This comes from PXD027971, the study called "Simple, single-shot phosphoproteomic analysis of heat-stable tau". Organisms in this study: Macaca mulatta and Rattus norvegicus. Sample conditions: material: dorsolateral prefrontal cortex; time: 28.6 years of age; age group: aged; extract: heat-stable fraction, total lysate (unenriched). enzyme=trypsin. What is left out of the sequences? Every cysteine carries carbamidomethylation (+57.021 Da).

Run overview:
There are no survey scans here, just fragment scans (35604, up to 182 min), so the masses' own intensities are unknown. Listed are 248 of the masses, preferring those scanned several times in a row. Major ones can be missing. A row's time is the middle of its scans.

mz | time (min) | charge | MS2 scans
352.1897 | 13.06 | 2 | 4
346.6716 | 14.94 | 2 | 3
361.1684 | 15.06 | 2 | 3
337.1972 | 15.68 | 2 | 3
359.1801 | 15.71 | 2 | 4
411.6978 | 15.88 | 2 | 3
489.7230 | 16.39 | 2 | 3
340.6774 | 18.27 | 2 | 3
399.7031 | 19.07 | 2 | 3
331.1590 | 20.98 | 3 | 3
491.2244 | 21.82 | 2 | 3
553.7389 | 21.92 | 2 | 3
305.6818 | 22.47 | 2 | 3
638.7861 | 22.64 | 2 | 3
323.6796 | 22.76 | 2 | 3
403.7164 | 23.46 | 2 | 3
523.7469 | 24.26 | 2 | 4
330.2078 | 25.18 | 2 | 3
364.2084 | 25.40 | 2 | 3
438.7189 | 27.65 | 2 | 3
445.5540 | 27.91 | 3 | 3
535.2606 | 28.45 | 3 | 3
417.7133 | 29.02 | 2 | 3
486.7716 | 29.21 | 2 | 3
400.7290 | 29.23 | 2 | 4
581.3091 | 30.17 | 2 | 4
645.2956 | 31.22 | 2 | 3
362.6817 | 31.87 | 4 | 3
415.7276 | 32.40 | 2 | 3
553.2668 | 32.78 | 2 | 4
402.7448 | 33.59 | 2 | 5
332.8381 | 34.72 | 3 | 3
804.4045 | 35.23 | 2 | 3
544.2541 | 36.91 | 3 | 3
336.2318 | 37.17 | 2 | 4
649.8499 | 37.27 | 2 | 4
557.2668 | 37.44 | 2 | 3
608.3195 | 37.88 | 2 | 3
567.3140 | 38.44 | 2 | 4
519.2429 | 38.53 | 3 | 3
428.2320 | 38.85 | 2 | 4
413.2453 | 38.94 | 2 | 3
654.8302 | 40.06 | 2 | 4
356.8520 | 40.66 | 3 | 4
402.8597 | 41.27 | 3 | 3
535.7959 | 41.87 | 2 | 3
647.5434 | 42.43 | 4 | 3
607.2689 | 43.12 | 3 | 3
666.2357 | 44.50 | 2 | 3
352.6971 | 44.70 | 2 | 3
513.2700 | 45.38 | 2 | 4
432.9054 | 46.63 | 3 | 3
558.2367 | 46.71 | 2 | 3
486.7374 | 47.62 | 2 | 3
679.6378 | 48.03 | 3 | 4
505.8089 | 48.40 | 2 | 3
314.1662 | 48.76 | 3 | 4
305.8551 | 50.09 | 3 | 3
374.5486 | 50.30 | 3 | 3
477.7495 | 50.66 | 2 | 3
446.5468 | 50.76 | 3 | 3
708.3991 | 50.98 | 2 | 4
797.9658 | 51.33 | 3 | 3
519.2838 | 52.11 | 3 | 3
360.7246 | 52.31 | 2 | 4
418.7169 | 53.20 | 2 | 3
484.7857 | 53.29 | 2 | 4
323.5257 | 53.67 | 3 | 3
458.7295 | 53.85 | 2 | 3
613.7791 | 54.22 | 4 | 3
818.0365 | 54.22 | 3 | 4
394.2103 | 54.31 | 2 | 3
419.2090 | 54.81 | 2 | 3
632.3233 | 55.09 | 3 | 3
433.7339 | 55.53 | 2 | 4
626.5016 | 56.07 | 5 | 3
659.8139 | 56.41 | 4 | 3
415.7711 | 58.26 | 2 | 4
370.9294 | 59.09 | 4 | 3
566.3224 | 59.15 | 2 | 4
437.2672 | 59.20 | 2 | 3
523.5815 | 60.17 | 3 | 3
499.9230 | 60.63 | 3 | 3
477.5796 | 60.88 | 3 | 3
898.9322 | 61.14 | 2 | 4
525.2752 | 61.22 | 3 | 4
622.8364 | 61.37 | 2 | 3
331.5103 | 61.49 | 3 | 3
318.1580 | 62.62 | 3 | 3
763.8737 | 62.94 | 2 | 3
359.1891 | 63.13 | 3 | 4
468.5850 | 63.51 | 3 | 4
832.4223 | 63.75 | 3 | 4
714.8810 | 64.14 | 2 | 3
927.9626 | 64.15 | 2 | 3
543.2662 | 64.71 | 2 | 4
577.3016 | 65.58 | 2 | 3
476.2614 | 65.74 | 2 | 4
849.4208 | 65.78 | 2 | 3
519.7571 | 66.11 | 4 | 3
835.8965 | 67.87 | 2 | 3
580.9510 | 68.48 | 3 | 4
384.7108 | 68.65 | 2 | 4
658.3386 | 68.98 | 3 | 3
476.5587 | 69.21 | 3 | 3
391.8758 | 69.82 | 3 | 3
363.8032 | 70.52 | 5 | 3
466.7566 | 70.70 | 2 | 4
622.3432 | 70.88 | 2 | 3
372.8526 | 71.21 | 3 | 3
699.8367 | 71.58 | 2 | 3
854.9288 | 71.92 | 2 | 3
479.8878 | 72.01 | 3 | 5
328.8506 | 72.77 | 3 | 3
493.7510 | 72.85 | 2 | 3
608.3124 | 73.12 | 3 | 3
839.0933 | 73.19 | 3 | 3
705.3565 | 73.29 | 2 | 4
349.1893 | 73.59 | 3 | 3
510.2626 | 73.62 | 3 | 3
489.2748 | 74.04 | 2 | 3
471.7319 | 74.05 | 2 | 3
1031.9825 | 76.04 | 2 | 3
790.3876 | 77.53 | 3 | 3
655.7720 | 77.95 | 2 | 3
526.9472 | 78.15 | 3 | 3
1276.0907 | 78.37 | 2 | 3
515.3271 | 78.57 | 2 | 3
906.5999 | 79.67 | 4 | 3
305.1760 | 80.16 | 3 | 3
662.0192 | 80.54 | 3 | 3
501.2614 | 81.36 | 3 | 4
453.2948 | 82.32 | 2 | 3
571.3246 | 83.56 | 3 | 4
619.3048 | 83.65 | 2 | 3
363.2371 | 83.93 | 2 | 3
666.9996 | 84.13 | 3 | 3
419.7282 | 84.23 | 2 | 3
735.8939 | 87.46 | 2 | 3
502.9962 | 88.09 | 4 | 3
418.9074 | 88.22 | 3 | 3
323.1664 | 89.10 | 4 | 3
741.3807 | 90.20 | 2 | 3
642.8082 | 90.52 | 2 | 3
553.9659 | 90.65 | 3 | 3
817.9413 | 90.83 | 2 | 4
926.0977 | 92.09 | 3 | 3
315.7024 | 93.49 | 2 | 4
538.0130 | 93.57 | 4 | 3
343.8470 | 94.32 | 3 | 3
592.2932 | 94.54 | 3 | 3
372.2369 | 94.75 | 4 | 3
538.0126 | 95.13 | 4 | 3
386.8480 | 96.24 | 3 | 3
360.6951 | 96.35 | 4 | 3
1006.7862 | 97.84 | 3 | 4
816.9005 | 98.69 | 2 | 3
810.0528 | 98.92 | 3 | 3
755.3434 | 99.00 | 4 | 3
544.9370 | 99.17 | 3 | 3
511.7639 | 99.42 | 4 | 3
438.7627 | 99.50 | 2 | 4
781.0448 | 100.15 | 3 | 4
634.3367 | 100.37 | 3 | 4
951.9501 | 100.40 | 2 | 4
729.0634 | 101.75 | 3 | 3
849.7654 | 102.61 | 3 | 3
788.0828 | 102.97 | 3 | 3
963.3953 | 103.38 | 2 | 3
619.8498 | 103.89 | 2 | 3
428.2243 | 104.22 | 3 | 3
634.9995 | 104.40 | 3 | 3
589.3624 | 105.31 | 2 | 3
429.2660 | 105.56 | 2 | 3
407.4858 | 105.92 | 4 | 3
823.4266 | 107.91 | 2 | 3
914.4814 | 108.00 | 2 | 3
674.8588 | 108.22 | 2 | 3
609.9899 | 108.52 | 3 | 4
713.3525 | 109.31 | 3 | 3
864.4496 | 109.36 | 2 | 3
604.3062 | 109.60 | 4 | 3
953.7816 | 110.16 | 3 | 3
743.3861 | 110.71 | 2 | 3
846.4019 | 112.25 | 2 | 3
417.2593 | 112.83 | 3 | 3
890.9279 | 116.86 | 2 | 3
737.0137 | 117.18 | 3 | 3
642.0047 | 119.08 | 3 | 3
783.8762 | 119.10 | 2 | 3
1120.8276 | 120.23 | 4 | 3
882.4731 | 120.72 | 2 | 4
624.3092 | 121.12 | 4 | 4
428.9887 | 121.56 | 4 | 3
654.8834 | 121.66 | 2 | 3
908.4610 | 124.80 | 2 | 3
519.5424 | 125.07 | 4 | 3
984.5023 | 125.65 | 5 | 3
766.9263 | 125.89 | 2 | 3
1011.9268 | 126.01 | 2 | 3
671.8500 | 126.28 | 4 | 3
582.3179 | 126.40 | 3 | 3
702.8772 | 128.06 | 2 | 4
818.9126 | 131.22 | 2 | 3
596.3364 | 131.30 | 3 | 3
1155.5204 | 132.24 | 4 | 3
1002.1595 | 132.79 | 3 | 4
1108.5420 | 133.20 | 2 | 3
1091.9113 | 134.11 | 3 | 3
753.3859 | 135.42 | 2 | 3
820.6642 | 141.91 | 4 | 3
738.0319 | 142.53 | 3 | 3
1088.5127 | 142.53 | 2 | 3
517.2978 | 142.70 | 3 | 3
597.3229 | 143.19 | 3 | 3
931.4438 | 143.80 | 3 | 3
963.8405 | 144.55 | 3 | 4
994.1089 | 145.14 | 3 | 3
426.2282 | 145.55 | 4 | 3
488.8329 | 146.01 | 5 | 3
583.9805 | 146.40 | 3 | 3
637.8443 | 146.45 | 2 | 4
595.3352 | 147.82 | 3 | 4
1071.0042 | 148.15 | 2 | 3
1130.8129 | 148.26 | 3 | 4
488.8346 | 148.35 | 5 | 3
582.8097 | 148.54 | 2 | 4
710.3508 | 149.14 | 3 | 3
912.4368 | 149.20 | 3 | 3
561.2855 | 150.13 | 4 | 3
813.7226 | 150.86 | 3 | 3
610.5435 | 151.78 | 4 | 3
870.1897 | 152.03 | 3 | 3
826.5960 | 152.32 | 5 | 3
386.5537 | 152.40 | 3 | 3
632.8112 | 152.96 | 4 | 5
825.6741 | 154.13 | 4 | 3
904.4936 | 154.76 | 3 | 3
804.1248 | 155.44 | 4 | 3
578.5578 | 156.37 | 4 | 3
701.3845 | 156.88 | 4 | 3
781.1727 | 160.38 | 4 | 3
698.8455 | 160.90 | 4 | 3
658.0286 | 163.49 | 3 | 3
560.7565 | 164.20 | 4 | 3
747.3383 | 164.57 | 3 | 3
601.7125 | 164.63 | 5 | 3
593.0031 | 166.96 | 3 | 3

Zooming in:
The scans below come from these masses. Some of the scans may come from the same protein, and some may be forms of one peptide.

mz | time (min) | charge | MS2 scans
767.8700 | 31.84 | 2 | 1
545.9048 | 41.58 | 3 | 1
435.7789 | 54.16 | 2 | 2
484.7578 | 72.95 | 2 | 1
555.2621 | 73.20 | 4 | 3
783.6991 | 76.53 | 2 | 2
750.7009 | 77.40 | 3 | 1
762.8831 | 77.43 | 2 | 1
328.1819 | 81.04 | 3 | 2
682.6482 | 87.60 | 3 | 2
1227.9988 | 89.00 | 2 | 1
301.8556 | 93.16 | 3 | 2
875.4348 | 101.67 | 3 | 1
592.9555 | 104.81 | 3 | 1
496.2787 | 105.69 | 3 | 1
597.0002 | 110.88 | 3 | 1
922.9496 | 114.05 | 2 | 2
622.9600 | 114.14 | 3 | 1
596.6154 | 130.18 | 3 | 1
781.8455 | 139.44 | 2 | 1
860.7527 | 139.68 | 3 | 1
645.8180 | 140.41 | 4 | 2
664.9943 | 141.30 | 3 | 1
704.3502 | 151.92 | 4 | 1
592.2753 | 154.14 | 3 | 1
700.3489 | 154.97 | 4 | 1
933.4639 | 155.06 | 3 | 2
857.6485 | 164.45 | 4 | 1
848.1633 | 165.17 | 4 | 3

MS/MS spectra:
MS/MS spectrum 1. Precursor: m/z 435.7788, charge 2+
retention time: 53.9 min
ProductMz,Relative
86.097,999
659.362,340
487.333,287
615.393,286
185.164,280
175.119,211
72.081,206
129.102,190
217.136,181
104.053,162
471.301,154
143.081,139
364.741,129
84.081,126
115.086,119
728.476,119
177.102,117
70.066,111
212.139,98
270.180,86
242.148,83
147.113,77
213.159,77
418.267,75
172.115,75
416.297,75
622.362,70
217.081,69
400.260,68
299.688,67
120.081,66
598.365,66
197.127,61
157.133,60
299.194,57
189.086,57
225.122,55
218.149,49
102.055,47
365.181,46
Annotation: no ion series assigned
Sequences that fit: unidentified

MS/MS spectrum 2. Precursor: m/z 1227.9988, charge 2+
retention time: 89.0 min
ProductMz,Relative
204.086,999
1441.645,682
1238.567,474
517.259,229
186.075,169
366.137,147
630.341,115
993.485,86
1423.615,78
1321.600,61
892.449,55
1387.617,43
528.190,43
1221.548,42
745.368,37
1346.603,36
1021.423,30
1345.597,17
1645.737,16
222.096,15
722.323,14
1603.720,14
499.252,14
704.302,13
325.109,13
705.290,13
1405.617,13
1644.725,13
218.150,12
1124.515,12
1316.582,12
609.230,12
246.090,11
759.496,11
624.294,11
Annotation: 218.150 -> y2, 517.259 -> y5, 630.341 -> y6, 745.368 -> y7, 993.485 -> y9, 1124.515 -> y10, 246.090 -> b2, 609.230 -> b5, 722.323 -> b6, 1021.423 -> b9, 499.252 -> y5-H2O, 704.302 -> b6-H2O, 705.290 -> b6-NH3, 186.075 -> HexNAc-H2O oxonium, 204.086 -> HexNAc oxonium, 366.137 -> HexHexNAc oxonium, 528.190 -> Hex2HexNAc oxonium, 1238.567 -> Y0, 1441.645 -> Y1, 1644.725 -> Y2, 1645.737 -> Y2 13C
Sequences that fit: {"N[Glycan:HexNAc2Hex5]MTFDLPSDAK": 0.90}

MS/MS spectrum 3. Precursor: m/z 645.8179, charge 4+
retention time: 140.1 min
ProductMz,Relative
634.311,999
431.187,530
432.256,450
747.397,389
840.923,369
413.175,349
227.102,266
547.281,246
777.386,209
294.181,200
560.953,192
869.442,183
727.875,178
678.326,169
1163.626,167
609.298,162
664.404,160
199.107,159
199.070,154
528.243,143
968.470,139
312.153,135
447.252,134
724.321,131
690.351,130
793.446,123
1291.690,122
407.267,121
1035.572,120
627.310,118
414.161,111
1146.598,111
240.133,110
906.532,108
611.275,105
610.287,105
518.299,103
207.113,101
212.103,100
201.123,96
Annotation: 294.181 -> y2, 407.267 -> y3, 664.404 -> y5, 793.446 -> y6, 906.532 -> y7, 1035.572 -> y8, 518.299 -> y8(2+), 1163.626 -> y9, 1291.690 -> y10, 727.875 -> y11(2+), 840.923 -> y13(2+), 560.953 -> y13(3+), 869.442 -> y14(2+), 431.187 -> b5, 528.243 -> b6, 627.310 -> b7, 1146.598 -> y9-NH3, 968.470 -> y16-H2O(2+), 212.103 -> b2-H2O, 413.175 -> b5-H2O, 414.161 -> b5-NH3, 609.298 -> b7-H2O, 610.287 -> b7-NH3, 724.321 -> b8-H2O, 199.107 -> internal-PE-CO, 227.102 -> internal-PE
Sequences that fit: {"QTSGGPVDTGPEYQQELEKELFK": 0.99}

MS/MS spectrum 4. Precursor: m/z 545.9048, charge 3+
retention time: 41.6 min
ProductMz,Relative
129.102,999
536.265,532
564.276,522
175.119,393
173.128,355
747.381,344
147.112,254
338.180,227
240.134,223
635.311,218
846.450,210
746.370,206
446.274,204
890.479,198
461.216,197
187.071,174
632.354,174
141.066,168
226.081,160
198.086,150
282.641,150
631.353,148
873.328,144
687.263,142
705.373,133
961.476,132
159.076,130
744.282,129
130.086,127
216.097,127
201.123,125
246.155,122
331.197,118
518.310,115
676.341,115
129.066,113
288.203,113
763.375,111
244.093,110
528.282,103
Annotation: 175.119 -> y1, 338.180 -> y2, 564.276 -> y4, 282.641 -> y4(2+), 635.311 -> y5, 763.375 -> y6, 687.263 -> b6, 744.282 -> b7, 873.328 -> b8
Sequences that fit: {"N[Deamidated]GRDQDGEQAPEYR": 0.90, "NGRDQ[Deamidated]DGEQAPEYR": 0.05}
The site of the modification is ambiguous.

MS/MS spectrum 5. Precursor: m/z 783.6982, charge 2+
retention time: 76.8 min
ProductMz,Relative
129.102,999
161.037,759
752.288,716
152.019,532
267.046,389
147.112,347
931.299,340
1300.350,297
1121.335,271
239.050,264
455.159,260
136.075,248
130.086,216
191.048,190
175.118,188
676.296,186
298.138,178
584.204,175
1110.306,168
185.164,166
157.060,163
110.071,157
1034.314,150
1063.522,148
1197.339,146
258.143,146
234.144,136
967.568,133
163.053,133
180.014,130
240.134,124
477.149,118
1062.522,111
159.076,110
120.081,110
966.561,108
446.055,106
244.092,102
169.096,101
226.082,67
Annotation: no ion series assigned
Sequences that fit: no confident match

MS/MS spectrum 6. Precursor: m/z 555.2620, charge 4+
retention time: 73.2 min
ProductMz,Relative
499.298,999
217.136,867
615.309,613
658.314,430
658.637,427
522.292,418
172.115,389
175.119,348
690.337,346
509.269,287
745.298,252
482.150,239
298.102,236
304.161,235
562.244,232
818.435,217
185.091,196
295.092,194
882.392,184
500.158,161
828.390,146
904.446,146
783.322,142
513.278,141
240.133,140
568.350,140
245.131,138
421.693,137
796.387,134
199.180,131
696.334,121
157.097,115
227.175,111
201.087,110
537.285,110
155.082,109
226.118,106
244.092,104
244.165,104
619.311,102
Annotation: no ion series assigned
Sequences that fit: no peptide assigned

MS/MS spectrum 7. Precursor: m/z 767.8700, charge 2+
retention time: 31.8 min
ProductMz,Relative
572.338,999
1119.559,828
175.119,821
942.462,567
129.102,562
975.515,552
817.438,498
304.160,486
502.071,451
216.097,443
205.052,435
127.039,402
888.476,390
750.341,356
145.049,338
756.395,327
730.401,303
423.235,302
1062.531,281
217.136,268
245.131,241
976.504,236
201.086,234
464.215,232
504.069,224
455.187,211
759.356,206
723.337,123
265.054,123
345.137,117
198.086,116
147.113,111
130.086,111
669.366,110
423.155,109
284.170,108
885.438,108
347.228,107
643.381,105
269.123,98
Annotation: 147.113 -> y1, 347.228 -> y3, 572.338 -> y5, 643.381 -> y6, 730.401 -> y7, 817.438 -> y8, 888.476 -> y9, 975.515 -> y10, 1062.531 -> y11, 1119.559 -> y12, 201.086 -> b2, 129.102 -> y1-H2O, 130.086 -> y1-NH3, 455.187 -> b5-H2O, 759.356 -> p-NH3(2+)
Sequences that fit: {"EASQGSSASSAPQTVK": 0.99}

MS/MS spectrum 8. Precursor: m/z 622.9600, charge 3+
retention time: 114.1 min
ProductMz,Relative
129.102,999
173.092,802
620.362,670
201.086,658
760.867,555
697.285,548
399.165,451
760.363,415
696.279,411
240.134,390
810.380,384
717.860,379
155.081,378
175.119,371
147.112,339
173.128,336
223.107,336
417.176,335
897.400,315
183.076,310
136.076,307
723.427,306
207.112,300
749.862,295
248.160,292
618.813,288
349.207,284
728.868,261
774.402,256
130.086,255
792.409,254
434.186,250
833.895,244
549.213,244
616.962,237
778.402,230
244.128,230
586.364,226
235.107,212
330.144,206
Annotation: 147.112 -> y1, 248.160 -> y2, 349.207 -> y3, 620.362 -> y6, 792.409 -> y8, 760.363 -> y14(2+), 833.895 -> y15(2+), 201.086 -> b2, 129.102 -> y1-H2O, 130.086 -> y1-NH3, 774.402 -> y8-H2O, 183.076 -> b2-H2O, 330.144 -> b3-H2O, 417.176 -> b4-H2O, 173.092 -> a2, 616.962 -> p-H2O(3+), 207.112 -> internal-FS-CO, 235.107 -> internal-FS, 244.128 -> internal-DK, 760.867 -> y14(2+) 13C
Sequences that fit: {"EAFSLFDKDGDGTITTK plus a sodium ion in place of a proton (+21.982 Da), site not determined": 0.90}

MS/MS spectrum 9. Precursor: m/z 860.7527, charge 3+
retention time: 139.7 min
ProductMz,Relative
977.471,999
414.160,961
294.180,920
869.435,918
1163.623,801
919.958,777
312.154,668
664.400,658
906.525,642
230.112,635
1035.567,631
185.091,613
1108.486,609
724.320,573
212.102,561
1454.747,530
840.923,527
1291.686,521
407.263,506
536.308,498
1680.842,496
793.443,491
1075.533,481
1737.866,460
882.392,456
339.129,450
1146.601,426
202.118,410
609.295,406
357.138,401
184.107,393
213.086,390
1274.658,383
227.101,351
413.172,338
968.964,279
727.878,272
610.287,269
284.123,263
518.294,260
Same neutral mass as scan 3, at another charge and at about the same time. Recurring here: scan 3's y6, y7, y8, y9, y10, y11(2+), y13(2+) and y14(2+).
Annotation: 294.180 -> y2, 407.263 -> y3, 536.308 -> y4, 664.400 -> y5, 793.443 -> y6, 906.525 -> y7, 1035.567 -> y8, 1163.623 -> y9, 1291.686 -> y10, 1454.747 -> y11, 727.878 -> y11(2+), 1680.842 -> y13, 840.923 -> y13(2+), 1737.866 -> y14, 869.435 -> y14(2+), 919.958 -> y15(2+), 977.471 -> y16(2+), 1075.533 -> y18(2+), 230.112 -> b2, 518.294 -> y4-H2O, 1146.601 -> y9-NH3, 1274.658 -> y10-NH3, 968.964 -> y16-NH3(2+), 212.102 -> b2-H2O, 213.086 -> b2-NH3, 357.138 -> b4-NH3, 413.172 -> b5-H2O, 414.160 -> b5-NH3, 609.295 -> b7-H2O, 724.320 -> b8-H2O, 882.392 -> b10-H2O, 1108.486 -> b12-H2O, 202.118 -> a2, 227.101 -> internal-PE, 284.123 -> internal-GPE, 312.154 -> internal-PVD
Sequences that fit: {"QTSGGPVDTGPEYQQELEKELFK": 0.99}

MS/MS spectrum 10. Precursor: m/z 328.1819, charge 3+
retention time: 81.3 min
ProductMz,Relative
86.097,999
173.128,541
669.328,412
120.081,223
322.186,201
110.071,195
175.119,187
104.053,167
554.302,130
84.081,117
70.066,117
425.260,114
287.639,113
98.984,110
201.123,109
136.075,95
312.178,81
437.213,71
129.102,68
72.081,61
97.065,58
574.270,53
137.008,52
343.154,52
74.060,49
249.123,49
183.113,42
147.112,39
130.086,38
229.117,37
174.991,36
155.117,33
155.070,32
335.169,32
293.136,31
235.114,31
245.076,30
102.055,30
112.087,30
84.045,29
Annotation: 175.119 -> y1, 312.178 -> y2, 425.260 -> y3, 554.302 -> y4, 669.328 -> y5, 335.169 -> y5(2+), 201.123 -> b2, 183.113 -> b2-H2O, 173.128 -> a2, 229.117 -> internal-LD, 245.076 -> internal-DE, 84.045 -> immonium E-H2O, 86.097 -> immonium L/I, 102.055 -> immonium E, 110.071 -> immonium H, 112.087 -> immonium R-NH3
Sequences that fit: {"LSLDELHR": 0.99}

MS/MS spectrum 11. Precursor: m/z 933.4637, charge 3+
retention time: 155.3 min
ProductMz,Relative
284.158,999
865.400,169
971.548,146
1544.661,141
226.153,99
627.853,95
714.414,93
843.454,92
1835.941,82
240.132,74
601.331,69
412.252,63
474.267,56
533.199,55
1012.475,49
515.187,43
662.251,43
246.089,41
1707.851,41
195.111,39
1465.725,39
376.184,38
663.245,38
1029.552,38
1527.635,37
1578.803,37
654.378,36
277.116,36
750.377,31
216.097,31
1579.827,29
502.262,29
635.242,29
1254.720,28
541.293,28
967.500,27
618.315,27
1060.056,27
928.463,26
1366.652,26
Annotation: 284.158 -> y3, 412.252 -> y4, 541.293 -> y5, 654.378 -> y6, 1029.552 -> y9, 627.853 -> y11(2+), 1060.056 -> y18(2+), 533.199 -> b5, 1544.661 -> b13, 515.187 -> b5-H2O, 662.251 -> b6-H2O, 663.245 -> b6-NH3, 1527.635 -> b13-NH3, 195.111 -> internal-PP, 216.097 -> internal-NT, 226.153 -> internal-PK, 246.089 -> internal-MN, 277.116 -> internal-FE, 376.184 -> internal-FEV, 474.267 -> internal-PTFK, 502.262 -> internal-PKFE, 601.331 -> internal-PKFEV, 714.414 -> internal-PKFEVI, 750.377 -> internal-PTFKFE
Sequences that fit: {"ADMNTFPTFKFEDPKFEVIEKPPA": 0.90}

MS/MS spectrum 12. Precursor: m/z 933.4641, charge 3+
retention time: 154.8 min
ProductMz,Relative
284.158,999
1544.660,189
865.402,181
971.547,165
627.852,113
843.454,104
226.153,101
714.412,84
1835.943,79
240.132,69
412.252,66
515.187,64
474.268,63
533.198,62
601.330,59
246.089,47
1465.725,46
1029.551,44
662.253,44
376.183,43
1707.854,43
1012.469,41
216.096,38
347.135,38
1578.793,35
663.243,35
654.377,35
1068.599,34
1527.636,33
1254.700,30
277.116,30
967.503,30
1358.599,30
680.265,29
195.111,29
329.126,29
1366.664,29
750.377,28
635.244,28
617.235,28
The same precursor as scan 11. Recurring here: that scan's b5, b13, y3, y4, y6, y9 and y11(2+).
Annotation: 284.158 -> y3, 412.252 -> y4, 654.377 -> y6, 1029.551 -> y9, 1254.700 -> y11, 627.852 -> y11(2+), 533.198 -> b5, 680.265 -> b6, 1544.660 -> b13, 515.187 -> b5-H2O, 662.253 -> b6-H2O, 663.243 -> b6-NH3, 1527.636 -> b13-NH3, 195.111 -> internal-PP, 216.096 -> internal-NT, 226.153 -> internal-PK, 246.089 -> internal-MN, 277.116 -> internal-FE, 329.126 -> internal-MNT-H2O, 347.135 -> internal-MNT, 376.183 -> internal-FEV, 474.268 -> internal-PTFK, 601.330 -> internal-PKFEV, 714.412 -> internal-PKFEVI, 750.377 -> internal-PTFKFE
Sequences that fit: {"ADMNTFPTFKFEDPKFEVIEKPPA": 0.90}

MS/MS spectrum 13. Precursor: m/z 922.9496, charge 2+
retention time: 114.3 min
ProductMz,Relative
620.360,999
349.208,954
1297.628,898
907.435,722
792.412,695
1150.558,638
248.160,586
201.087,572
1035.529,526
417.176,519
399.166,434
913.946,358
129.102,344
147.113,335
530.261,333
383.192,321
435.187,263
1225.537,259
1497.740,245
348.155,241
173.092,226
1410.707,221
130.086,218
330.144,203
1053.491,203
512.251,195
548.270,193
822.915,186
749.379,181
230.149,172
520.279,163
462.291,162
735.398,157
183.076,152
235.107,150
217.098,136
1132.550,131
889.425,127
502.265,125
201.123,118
Relative to scan 8, the neutral mass is about 21.97 Da lighter. Recurring here: that scan's b2, y1, y2, y3, y6 and y8. Shifted by that mass, divided by the ion's charge: scan 8's y14(2+) to 749.379, y15(2+) to 822.915.
Annotation: 147.113 -> y1, 248.160 -> y2, 349.208 -> y3, 462.291 -> y4, 620.360 -> y6, 792.412 -> y8, 907.435 -> y9, 1035.529 -> y10, 1150.558 -> y11, 1297.628 -> y12, 1410.707 -> y13, 1497.740 -> y14, 749.379 -> y14(2+), 822.915 -> y15(2+), 201.087 -> b2, 348.155 -> b3, 435.187 -> b4, 548.270 -> b5, 1053.491 -> b9, 1225.537 -> b11, 129.102 -> y1-H2O, 130.086 -> y1-NH3, 230.149 -> y2-H2O, 889.425 -> y9-H2O, 1132.550 -> y11-H2O, 183.076 -> b2-H2O, 330.144 -> b3-H2O, 417.176 -> b4-H2O, 530.261 -> b5-H2O, 173.092 -> a2, 520.279 -> a5, 913.946 -> p-H2O(2+), 201.123 -> internal-SL, 217.098 -> internal-FS-H2O, 235.107 -> internal-FS
Sequences that fit: {"EAFSLFDKDGDGTITTK": 0.99}

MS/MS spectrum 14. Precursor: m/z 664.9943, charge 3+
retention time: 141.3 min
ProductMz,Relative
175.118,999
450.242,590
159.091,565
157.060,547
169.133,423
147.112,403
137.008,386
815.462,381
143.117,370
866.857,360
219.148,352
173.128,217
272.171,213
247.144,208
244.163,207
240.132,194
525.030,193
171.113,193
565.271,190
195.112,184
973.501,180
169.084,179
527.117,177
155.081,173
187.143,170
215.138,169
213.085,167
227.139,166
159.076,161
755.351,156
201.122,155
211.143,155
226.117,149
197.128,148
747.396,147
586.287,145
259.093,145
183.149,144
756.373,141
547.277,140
Annotation: no ion series assigned
Sequences that fit: none found

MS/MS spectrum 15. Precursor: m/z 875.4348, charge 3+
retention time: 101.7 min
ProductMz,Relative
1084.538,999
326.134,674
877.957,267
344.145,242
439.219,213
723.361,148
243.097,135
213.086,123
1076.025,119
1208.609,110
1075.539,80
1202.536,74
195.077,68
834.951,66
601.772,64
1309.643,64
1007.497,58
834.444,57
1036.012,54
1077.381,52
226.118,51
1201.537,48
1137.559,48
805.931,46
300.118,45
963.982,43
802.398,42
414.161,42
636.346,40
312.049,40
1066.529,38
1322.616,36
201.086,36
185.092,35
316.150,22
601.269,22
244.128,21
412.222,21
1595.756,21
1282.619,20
Annotation: 805.931 -> y17(2+), 834.444 -> y18(2+), 877.957 -> y19(2+), 963.982 -> y21(2+), 1007.497 -> y22(2+), 1036.012 -> y23(2+), 1084.538 -> y24(2+), 243.097 -> b2, 344.145 -> b3, 1075.539 -> y24-H2O(2+), 1076.025 -> y24-NH3(2+), 326.134 -> b3-H2O, 439.219 -> b4-H2O, 316.150 -> a3, 201.086 -> internal-AE, 226.118 -> internal-TAA-H2O, 244.128 -> internal-TAA, 414.161 -> internal-PGSGD, 834.951 -> y18(2+) 13C
Sequences that fit: {"[Acetyl]-AETLPGSGDSGPGTAALGPGVAETGTRR": 0.90}

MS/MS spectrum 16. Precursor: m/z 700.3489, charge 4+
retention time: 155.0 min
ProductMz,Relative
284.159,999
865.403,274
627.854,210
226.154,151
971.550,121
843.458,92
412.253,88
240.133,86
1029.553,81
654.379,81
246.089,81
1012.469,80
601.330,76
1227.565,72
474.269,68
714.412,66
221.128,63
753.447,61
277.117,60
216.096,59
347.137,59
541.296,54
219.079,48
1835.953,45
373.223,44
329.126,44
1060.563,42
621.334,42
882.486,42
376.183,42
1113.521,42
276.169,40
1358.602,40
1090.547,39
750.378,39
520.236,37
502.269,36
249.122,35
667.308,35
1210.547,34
Same neutral mass as scan 11, at another charge and at about the same time. The peaks in common include scan 11's y3, y4, y5, y6, y9 and y11(2+).
Annotation: 284.159 -> y3, 412.253 -> y4, 541.296 -> y5, 654.379 -> y6, 753.447 -> y7, 882.486 -> y8, 1029.553 -> y9, 627.854 -> y11(2+), 216.096 -> internal-NT, 221.128 -> internal-TF-CO, 226.154 -> internal-PK, 246.089 -> internal-MN, 249.122 -> internal-TF, 276.169 -> internal-FK, 277.117 -> internal-FE, 329.126 -> internal-MNT-H2O, 347.137 -> internal-MNT, 373.223 -> internal-PKF, 376.183 -> internal-FEV, 474.269 -> internal-PTFK, 520.236 -> internal-KFED, 601.330 -> internal-PKFEV, 621.334 -> internal-PTFKF, 714.412 -> internal-PKFEVI, 750.378 -> internal-PTFKFE
Sequences that fit: {"ADMNTFPTFKFEDPKFEVIEKPPA": 0.90}

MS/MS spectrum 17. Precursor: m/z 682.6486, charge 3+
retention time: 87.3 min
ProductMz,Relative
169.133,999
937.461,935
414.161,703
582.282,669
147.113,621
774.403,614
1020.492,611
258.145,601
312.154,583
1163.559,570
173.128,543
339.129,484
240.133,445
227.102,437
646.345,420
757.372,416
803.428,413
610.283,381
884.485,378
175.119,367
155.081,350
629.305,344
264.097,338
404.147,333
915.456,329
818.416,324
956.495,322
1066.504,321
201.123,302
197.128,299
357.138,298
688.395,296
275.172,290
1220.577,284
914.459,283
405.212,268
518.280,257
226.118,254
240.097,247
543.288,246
Annotation: 147.113 -> y1, 518.280 -> y4, 646.345 -> y5, 774.403 -> y6, 937.461 -> y7, 1066.504 -> y8, 1163.559 -> y9, 582.282 -> y9(2+), 1220.577 -> y10, 357.138 -> b4, 414.161 -> b5, 610.283 -> b7, 258.145 -> y2-H2O, 757.372 -> y6-NH3, 339.129 -> b4-H2O, 155.081 -> internal-GP, 169.133 -> internal-PV-CO, 197.128 -> internal-PV, 227.102 -> internal-PE, 312.154 -> internal-PVD
Sequences that fit: {"[Gln->pyro-Glu]-QTSGGPVDTGPEYQQELEK": 0.99}

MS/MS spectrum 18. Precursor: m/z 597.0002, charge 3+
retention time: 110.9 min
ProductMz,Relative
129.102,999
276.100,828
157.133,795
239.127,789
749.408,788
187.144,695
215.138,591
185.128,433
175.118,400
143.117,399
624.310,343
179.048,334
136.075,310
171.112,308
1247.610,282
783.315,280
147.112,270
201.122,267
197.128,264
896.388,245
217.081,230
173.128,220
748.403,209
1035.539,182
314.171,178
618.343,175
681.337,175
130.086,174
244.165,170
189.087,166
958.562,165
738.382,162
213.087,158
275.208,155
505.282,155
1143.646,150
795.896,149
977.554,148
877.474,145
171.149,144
Annotation: 147.112 -> y1, 275.208 -> y2, 958.562 -> y9, 1143.646 -> y11, 171.112 -> b2, 129.102 -> y1-H2O, 130.086 -> y1-NH3, 143.117 -> a2
Sequences that fit: {"VAFGSLAANGPTTLVDKK": 0.90}

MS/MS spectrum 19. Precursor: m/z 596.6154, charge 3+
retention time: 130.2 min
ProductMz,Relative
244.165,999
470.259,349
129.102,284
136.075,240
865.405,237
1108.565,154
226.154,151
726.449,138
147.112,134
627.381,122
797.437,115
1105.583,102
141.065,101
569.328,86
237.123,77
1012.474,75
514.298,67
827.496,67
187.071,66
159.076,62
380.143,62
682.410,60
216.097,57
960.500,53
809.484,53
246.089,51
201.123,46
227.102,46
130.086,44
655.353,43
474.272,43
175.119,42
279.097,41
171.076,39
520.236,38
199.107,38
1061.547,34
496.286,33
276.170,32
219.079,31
Annotation: 147.112 -> y1, 244.165 -> y2, 1108.565 -> y9, 187.071 -> b2, 129.102 -> y1-H2O, 130.086 -> y1-NH3, 226.154 -> y2-H2O, 159.076 -> a2, 474.272 -> internal-PTFK, 520.236 -> internal-KFED
Sequences that fit: {"ADMNTFPTFKFEDPK": 0.90}
Probably mixed in: KGINTLVTYDLVPEPK, 3+, precursor 596.34. Ions: 470.259 -> y4, 514.298 -> b5, 569.328 -> y5, 627.381 -> b6, 682.410 -> y6, 726.449 -> b7, 797.437 -> y7, 827.496 -> b8, 960.500 -> y8, 1061.547 -> y9, 1105.583 -> b10

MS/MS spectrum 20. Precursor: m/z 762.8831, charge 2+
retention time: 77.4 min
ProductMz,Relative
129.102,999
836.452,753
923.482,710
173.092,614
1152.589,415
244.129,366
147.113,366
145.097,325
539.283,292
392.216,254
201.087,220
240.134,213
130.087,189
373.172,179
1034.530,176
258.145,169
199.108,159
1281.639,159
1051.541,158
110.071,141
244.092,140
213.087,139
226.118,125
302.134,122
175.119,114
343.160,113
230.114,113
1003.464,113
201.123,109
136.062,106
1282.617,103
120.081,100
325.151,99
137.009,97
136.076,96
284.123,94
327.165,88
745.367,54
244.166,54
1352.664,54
Annotation: 147.113 -> y1, 392.216 -> y4, 539.283 -> y5, 836.452 -> y8, 923.482 -> y9, 1051.541 -> y10, 1152.589 -> y11, 1281.639 -> y12, 1352.664 -> y13, 173.092 -> b2, 244.129 -> b3, 373.172 -> b4, 129.102 -> y1-H2O, 130.087 -> y1-NH3, 226.118 -> b3-H2O, 145.097 -> a2, 201.087 -> internal-AE, 201.123 -> internal-SL, 230.114 -> internal-TQ, 284.123 -> internal-AET-H2O, 302.134 -> internal-AET, 120.081 -> immonium F
Sequences that fit: {"TAAETQSPSLFGSTK": 0.99}

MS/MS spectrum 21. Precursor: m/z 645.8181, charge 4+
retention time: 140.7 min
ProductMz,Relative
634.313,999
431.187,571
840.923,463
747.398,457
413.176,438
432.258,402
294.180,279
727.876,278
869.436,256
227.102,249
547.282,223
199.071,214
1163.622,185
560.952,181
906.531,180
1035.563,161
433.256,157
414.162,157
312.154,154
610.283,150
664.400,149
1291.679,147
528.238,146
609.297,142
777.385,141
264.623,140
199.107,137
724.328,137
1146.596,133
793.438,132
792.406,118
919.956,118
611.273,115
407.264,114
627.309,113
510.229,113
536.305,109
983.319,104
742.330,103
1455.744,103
Same precursor as scan 3. Shared peaks include that scan's y7, y8, y9, y10, y11(2+), y13(2+), y13(3+) and y14(2+).
Annotation: 294.180 -> y2, 407.264 -> y3, 536.305 -> y4, 664.400 -> y5, 793.438 -> y6, 906.531 -> y7, 1035.563 -> y8, 1163.622 -> y9, 1291.679 -> y10, 727.876 -> y11(2+), 840.923 -> y13(2+), 560.952 -> y13(3+), 869.436 -> y14(2+), 919.956 -> y15(2+), 431.187 -> b5, 528.238 -> b6, 627.309 -> b7, 742.330 -> b8, 1146.596 -> y9-NH3, 413.176 -> b5-H2O, 414.162 -> b5-NH3, 510.229 -> b6-H2O, 609.297 -> b7-H2O, 610.283 -> b7-NH3, 724.328 -> b8-H2O, 199.107 -> internal-PE-CO, 227.102 -> internal-PE, 312.154 -> internal-PVD
Sequences that fit: {"QTSGGPVDTGPEYQQELEKELFK": 0.99}

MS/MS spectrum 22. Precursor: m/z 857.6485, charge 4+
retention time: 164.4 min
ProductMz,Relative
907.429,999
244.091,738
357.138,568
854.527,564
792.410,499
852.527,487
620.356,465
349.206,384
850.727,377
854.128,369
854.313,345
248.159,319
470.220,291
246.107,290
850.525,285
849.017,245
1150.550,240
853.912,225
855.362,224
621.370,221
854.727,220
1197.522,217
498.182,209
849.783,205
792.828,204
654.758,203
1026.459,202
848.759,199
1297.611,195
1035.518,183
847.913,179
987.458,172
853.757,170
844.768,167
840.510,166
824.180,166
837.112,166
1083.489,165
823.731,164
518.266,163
Against scan 13, the neutral mass is about 1582.68 Da heavier. Shared peaks include scan 13's y2, y3, y6, y8, y9, y10, y11 and y12.
Annotation: 248.159 -> y2, 349.206 -> y3, 620.356 -> y6, 792.410 -> y8, 907.429 -> y9, 1035.518 -> y10, 518.266 -> y10(2+), 1150.550 -> y11, 1297.611 -> y12
Sequences that fit: {"ADQLT[Phospho]EEQIAEFKEAFSLFDKDGDGTITTK": 0.60, "ADQLTEEQIAEFKEAFS[Phospho]LFDKDGDGTITTK": 0.30}
The site of the modification is ambiguous.

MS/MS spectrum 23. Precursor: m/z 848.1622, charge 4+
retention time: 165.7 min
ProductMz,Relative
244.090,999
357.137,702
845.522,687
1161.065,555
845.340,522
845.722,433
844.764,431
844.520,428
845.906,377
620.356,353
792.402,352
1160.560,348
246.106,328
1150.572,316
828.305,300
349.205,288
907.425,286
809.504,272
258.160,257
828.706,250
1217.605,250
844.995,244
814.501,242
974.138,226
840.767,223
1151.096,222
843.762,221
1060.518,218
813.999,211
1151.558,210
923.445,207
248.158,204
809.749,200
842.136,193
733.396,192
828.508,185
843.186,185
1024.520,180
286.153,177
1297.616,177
Against scan 13, this peptide measures about 1544.74 Da heavier. Recurring here: that scan's y2, y3, y6, y8, y9 and y12.
Annotation: 248.158 -> y2, 349.205 -> y3, 620.356 -> y6, 792.402 -> y8, 907.425 -> y9, 1297.616 -> y12, 1060.518 -> y19(2+), 1160.560 -> y21(2+), 974.138 -> y26(3+), 357.137 -> b3, 1151.558 -> y21-H2O(2+), 1161.065 -> y21(2+) 13C
Sequences that fit: {"[Acetyl]-ADQLTEEQIAEFKEAFSLFDKDGDGTITTK": 0.90}

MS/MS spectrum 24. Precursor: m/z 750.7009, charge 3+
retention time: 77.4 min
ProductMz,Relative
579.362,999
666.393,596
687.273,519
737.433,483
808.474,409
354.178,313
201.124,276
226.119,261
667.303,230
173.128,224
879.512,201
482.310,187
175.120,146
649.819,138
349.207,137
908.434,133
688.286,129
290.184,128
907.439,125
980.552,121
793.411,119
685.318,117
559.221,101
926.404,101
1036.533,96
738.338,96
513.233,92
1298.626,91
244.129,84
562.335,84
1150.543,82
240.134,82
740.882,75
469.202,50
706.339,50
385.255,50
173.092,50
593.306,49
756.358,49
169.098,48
Annotation: 175.120 -> y1, 385.255 -> y3, 482.310 -> y4, 579.362 -> y5, 290.184 -> y5(2+), 666.393 -> y6, 737.433 -> y7, 808.474 -> y8, 879.512 -> y9, 980.552 -> y10, 559.221 -> b5, 687.273 -> b6, 926.404 -> b9, 562.335 -> y5-NH3, 169.098 -> internal-PA, 173.092 -> internal-AT, 226.119 -> internal-PQ, 240.134 -> internal-PAA, 244.129 -> internal-ATA, 354.178 -> internal-PQQ, 469.202 -> internal-DPQQ, 513.233 -> internal-PAASEG, 593.306 -> internal-PQQPAA
Sequences that fit: {"MSDPQQPAASEGATAAASPPPLR": 0.99}

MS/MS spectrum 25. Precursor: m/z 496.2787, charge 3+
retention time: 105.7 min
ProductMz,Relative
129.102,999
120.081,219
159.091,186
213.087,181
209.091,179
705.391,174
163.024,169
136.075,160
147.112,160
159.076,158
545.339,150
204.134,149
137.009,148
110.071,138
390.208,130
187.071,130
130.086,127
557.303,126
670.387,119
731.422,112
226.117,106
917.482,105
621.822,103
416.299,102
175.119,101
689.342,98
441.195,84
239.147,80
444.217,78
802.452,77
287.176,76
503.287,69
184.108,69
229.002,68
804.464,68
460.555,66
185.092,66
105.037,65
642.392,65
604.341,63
Annotation: 147.112 -> y1, 204.134 -> y2, 689.342 -> y7, 444.217 -> b4, 557.303 -> b5, 670.387 -> b6, 129.102 -> y1-H2O, 130.086 -> y1-NH3, 642.392 -> a6
Sequences that fit: {"GRTELLKDAIGEGK": 0.99}

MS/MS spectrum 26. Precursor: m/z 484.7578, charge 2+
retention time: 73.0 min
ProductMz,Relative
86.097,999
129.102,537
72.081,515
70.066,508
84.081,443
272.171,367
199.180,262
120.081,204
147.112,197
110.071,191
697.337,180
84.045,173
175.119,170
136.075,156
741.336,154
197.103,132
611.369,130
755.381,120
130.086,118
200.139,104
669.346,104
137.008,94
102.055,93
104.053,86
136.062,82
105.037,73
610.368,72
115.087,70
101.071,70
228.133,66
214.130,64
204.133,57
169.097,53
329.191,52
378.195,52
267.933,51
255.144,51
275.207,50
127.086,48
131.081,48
Annotation: 175.119 -> y1, 272.171 -> y2, 755.381 -> y6, 378.195 -> y6(2+), 214.130 -> b2, 697.337 -> b6, 255.144 -> y2-NH3, 197.103 -> b2-NH3, 669.346 -> a6, 70.066 -> immonium P, 84.045 -> immonium E-H2O, 102.055 -> immonium E
Sequences that fit: {"GRPAWEPR": 0.90}

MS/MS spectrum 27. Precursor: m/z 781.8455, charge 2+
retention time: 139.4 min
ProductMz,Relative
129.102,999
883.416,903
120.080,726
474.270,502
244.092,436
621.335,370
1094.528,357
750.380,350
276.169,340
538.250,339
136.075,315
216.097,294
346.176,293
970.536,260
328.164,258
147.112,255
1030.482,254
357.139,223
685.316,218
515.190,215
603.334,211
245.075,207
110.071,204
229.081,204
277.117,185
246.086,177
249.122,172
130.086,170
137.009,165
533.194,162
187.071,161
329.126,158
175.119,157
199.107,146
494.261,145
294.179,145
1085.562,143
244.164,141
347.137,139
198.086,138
Annotation: 538.250 -> y4, 685.316 -> y5, 883.416 -> y7, 1030.482 -> y8, 187.071 -> b2, 533.194 -> b5, 245.075 -> y2-H2O, 515.190 -> b5-H2O, 328.164 -> internal-TFP-H2O, 329.126 -> internal-MNT-H2O, 346.176 -> internal-TFP, 347.137 -> internal-MNT, 474.270 -> internal-PTFK, 621.335 -> internal-PTFKF, 750.380 -> internal-PTFKFE, 120.080 -> immonium F
Sequences that fit: {"ADMNTFPTFKFED": 0.90}

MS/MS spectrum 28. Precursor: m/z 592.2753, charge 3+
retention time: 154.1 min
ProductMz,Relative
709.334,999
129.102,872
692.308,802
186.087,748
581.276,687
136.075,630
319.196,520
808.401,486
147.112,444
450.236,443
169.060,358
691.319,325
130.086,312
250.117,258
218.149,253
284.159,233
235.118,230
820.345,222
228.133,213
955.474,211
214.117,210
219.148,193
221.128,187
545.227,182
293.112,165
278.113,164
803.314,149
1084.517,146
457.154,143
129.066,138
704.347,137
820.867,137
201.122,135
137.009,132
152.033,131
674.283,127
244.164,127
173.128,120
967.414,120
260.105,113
Annotation: 147.112 -> y1, 218.149 -> y2, 319.196 -> y3, 450.236 -> y4, 581.276 -> y5, 709.334 -> y6, 808.401 -> y7, 955.474 -> y8, 1084.517 -> y9, 186.087 -> b2, 820.345 -> b7, 967.414 -> b8, 129.102 -> y1-H2O, 130.086 -> y1-NH3, 201.122 -> y2-NH3, 691.319 -> y6-H2O, 692.308 -> y6-NH3, 169.060 -> b2-NH3, 545.227 -> b5-NH3, 803.314 -> b7-NH3, 214.117 -> internal-VN, 228.133 -> internal-QV, 250.117 -> internal-NY-CO, 260.105 -> internal-QM, 278.113 -> internal-NY, 293.112 -> internal-YE, 136.075 -> immonium Y
Sequences that fit: {"GQVNYEEFVQMMTAK": 0.99}

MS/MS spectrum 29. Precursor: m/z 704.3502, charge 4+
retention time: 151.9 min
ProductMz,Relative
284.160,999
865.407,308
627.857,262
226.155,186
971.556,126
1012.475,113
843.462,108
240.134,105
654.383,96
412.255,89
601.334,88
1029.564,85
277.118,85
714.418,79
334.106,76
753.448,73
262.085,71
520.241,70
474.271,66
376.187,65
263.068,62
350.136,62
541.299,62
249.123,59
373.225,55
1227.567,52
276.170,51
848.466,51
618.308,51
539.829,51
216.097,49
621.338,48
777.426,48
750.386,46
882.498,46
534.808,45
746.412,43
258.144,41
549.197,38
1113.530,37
Against scan 12, this peptide measures about 16.00 Da heavier. Shared peaks include scan 12's y3, y4, y6, y9 and y11(2+). Shifted by that mass: scan 12's b5 to 549.197.
Annotation: 284.160 -> y3, 412.255 -> y4, 541.299 -> y5, 654.383 -> y6, 753.448 -> y7, 882.498 -> y8, 1029.564 -> y9, 627.857 -> y11(2+), 334.106 -> b3, 549.197 -> b5, 216.097 -> internal-NT, 226.155 -> internal-PK, 240.134 -> internal-EK-H2O, 249.123 -> internal-TF, 258.144 -> internal-EK, 262.085 -> internal-M[Oxidation]N, 263.068 -> internal-DM[Oxidation], 276.170 -> internal-FK, 277.118 -> internal-FE, 373.225 -> internal-PKF, 376.187 -> internal-FEV, 474.271 -> internal-PTFK, 520.241 -> internal-KFED, 601.334 -> internal-PKFEV, 621.338 -> internal-PTFKF, 714.418 -> internal-PKFEVI, 750.386 -> internal-PTFKFE
Sequences that fit: {"ADM[Oxidation]NTFPTFKFEDPKFEVIEKPPA": 0.90}

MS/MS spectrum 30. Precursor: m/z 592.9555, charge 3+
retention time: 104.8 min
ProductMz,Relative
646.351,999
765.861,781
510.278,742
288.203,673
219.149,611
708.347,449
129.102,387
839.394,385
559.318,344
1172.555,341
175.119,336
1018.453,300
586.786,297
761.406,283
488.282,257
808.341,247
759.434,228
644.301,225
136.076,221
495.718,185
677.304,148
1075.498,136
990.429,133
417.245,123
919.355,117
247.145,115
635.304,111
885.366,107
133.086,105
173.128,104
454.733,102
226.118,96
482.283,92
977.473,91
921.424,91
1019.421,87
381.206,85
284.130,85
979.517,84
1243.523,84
Annotation: no ion series assigned
Sequences that fit: unassigned

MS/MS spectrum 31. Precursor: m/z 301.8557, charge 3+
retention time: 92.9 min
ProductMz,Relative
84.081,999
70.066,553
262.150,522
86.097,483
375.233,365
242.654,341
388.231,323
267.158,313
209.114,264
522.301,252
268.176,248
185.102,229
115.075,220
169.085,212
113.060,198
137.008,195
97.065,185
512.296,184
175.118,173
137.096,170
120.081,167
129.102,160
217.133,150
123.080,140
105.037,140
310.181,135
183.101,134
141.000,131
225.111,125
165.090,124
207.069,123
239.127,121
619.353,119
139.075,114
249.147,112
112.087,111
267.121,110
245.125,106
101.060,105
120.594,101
Annotation: 175.118 -> y1, 262.150 -> y2, 375.233 -> y3, 522.301 -> y4, 619.353 -> y5, 310.181 -> y5(2+), 388.231 -> y6(2+), 245.125 -> y2-NH3, 268.176 -> b2-NH3, 512.296 -> b4-NH3, 70.066 -> immonium P, 84.081 -> immonium K-NH3, 86.097 -> immonium L/I, 112.087 -> immonium R-NH3, 120.081 -> immonium F
Sequences that fit: {"KRPFLSR": 0.99}

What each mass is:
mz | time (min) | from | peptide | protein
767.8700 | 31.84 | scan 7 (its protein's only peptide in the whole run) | EASQGSSASSAPQTVK | ZNF830 (rests on one peptide)
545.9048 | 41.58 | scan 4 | N[Deamidated]GRDQDGEQAPEYR (site uncertain) | MOG
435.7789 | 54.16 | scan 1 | unassigned | -
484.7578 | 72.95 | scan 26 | GRPAWEPR | CSPG5
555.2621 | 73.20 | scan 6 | unassigned | -
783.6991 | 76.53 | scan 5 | unassigned | -
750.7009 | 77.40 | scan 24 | MSDPQQPAASEGATAAASPPPLR | VAT1
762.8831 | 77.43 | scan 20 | TAAETQSPSLFGSTK | NUP50
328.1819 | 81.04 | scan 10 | LSLDELHR | Atp1a1
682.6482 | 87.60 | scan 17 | [Gln->pyro-Glu]-QTSGGPVDTGPEYQQELEK | ATP5PF
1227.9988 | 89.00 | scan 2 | N[Glycan:HexNAc2Hex5]MTFDLPSDAK | LAMP1
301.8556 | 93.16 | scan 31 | KRPFLSR | Cytochrome b-c1 complex subunit Rieske, mitochondrial (G7NLE4)
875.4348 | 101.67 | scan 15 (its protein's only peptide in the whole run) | [Acetyl]-AETLPGSGDSGPGTAALGPGVAETGTRR | Scaffold attachment factor B2 (A0A8J8XLJ0) (rests on one peptide)
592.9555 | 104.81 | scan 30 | unassigned | -
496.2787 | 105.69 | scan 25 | GRTELLKDAIGEGK | MOG
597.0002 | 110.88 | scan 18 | VAFGSLAANGPTTLVDKK | NUP50
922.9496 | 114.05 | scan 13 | EAFSLFDKDGDGTITTK | Calm1
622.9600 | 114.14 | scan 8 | EAFSLFDKDGDGTITTK with a sodium ion in place of a proton (+21.982 Da); the site is not settled | Calm1
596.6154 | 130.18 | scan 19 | ADMNTFPTFKFEDPK | ATP5PF
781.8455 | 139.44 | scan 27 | ADMNTFPTFKFED | ATP5PF
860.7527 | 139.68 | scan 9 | QTSGGPVDTGPEYQQELEKELFK | ATP5PF
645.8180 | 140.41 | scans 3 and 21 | QTSGGPVDTGPEYQQELEKELFK | ATP5PF
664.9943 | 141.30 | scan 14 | unassigned | -
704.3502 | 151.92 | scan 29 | ADM[Oxidation]NTFPTFKFEDPKFEVIEKPPA | ATP5PF
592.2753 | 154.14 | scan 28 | GQVNYEEFVQMMTAK | Calm1
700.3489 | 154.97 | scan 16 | ADMNTFPTFKFEDPKFEVIEKPPA | ATP5PF
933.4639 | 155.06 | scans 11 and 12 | ADMNTFPTFKFEDPKFEVIEKPPA | ATP5PF
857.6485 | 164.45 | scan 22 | ADQLT[Phospho]EEQIAEFKEAFSLFDKDGDGTITTK (site uncertain) | Calm1
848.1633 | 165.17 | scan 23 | [Acetyl]-ADQLTEEQIAEFKEAFSLFDKDGDGTITTK | Calm1

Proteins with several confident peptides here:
- Scans 3, 9, 11, 12, 16, 17, 19, 21, 27 and 29: 5 peptides of ATP synthase peripheral stalk subunit F6, mitochondrial (ATP5PF, F7E138). These scans cover residues 63-85 and 93-116 of its 116 residues.
- Scans 4 and 25: 2 peptides of Myelin-oligodendrocyte glycoprotein (MOG, F7CI19). These scans cover residues 82-109 of its 294 residues.
- Scans 8, 13, 22, 23 and 28: 3 peptides of Calmodulin-1 (Calm1, P0DP29, Rattus norvegicus). These scans cover residues 2-31 and 135-149 of its 149 residues.
- Scans 18 and 20: 2 peptides of Nuclear pore complex protein Nup50 (NUP50, F6YDF5). These scans cover residues 111-128 and 216-230 of its 468 residues.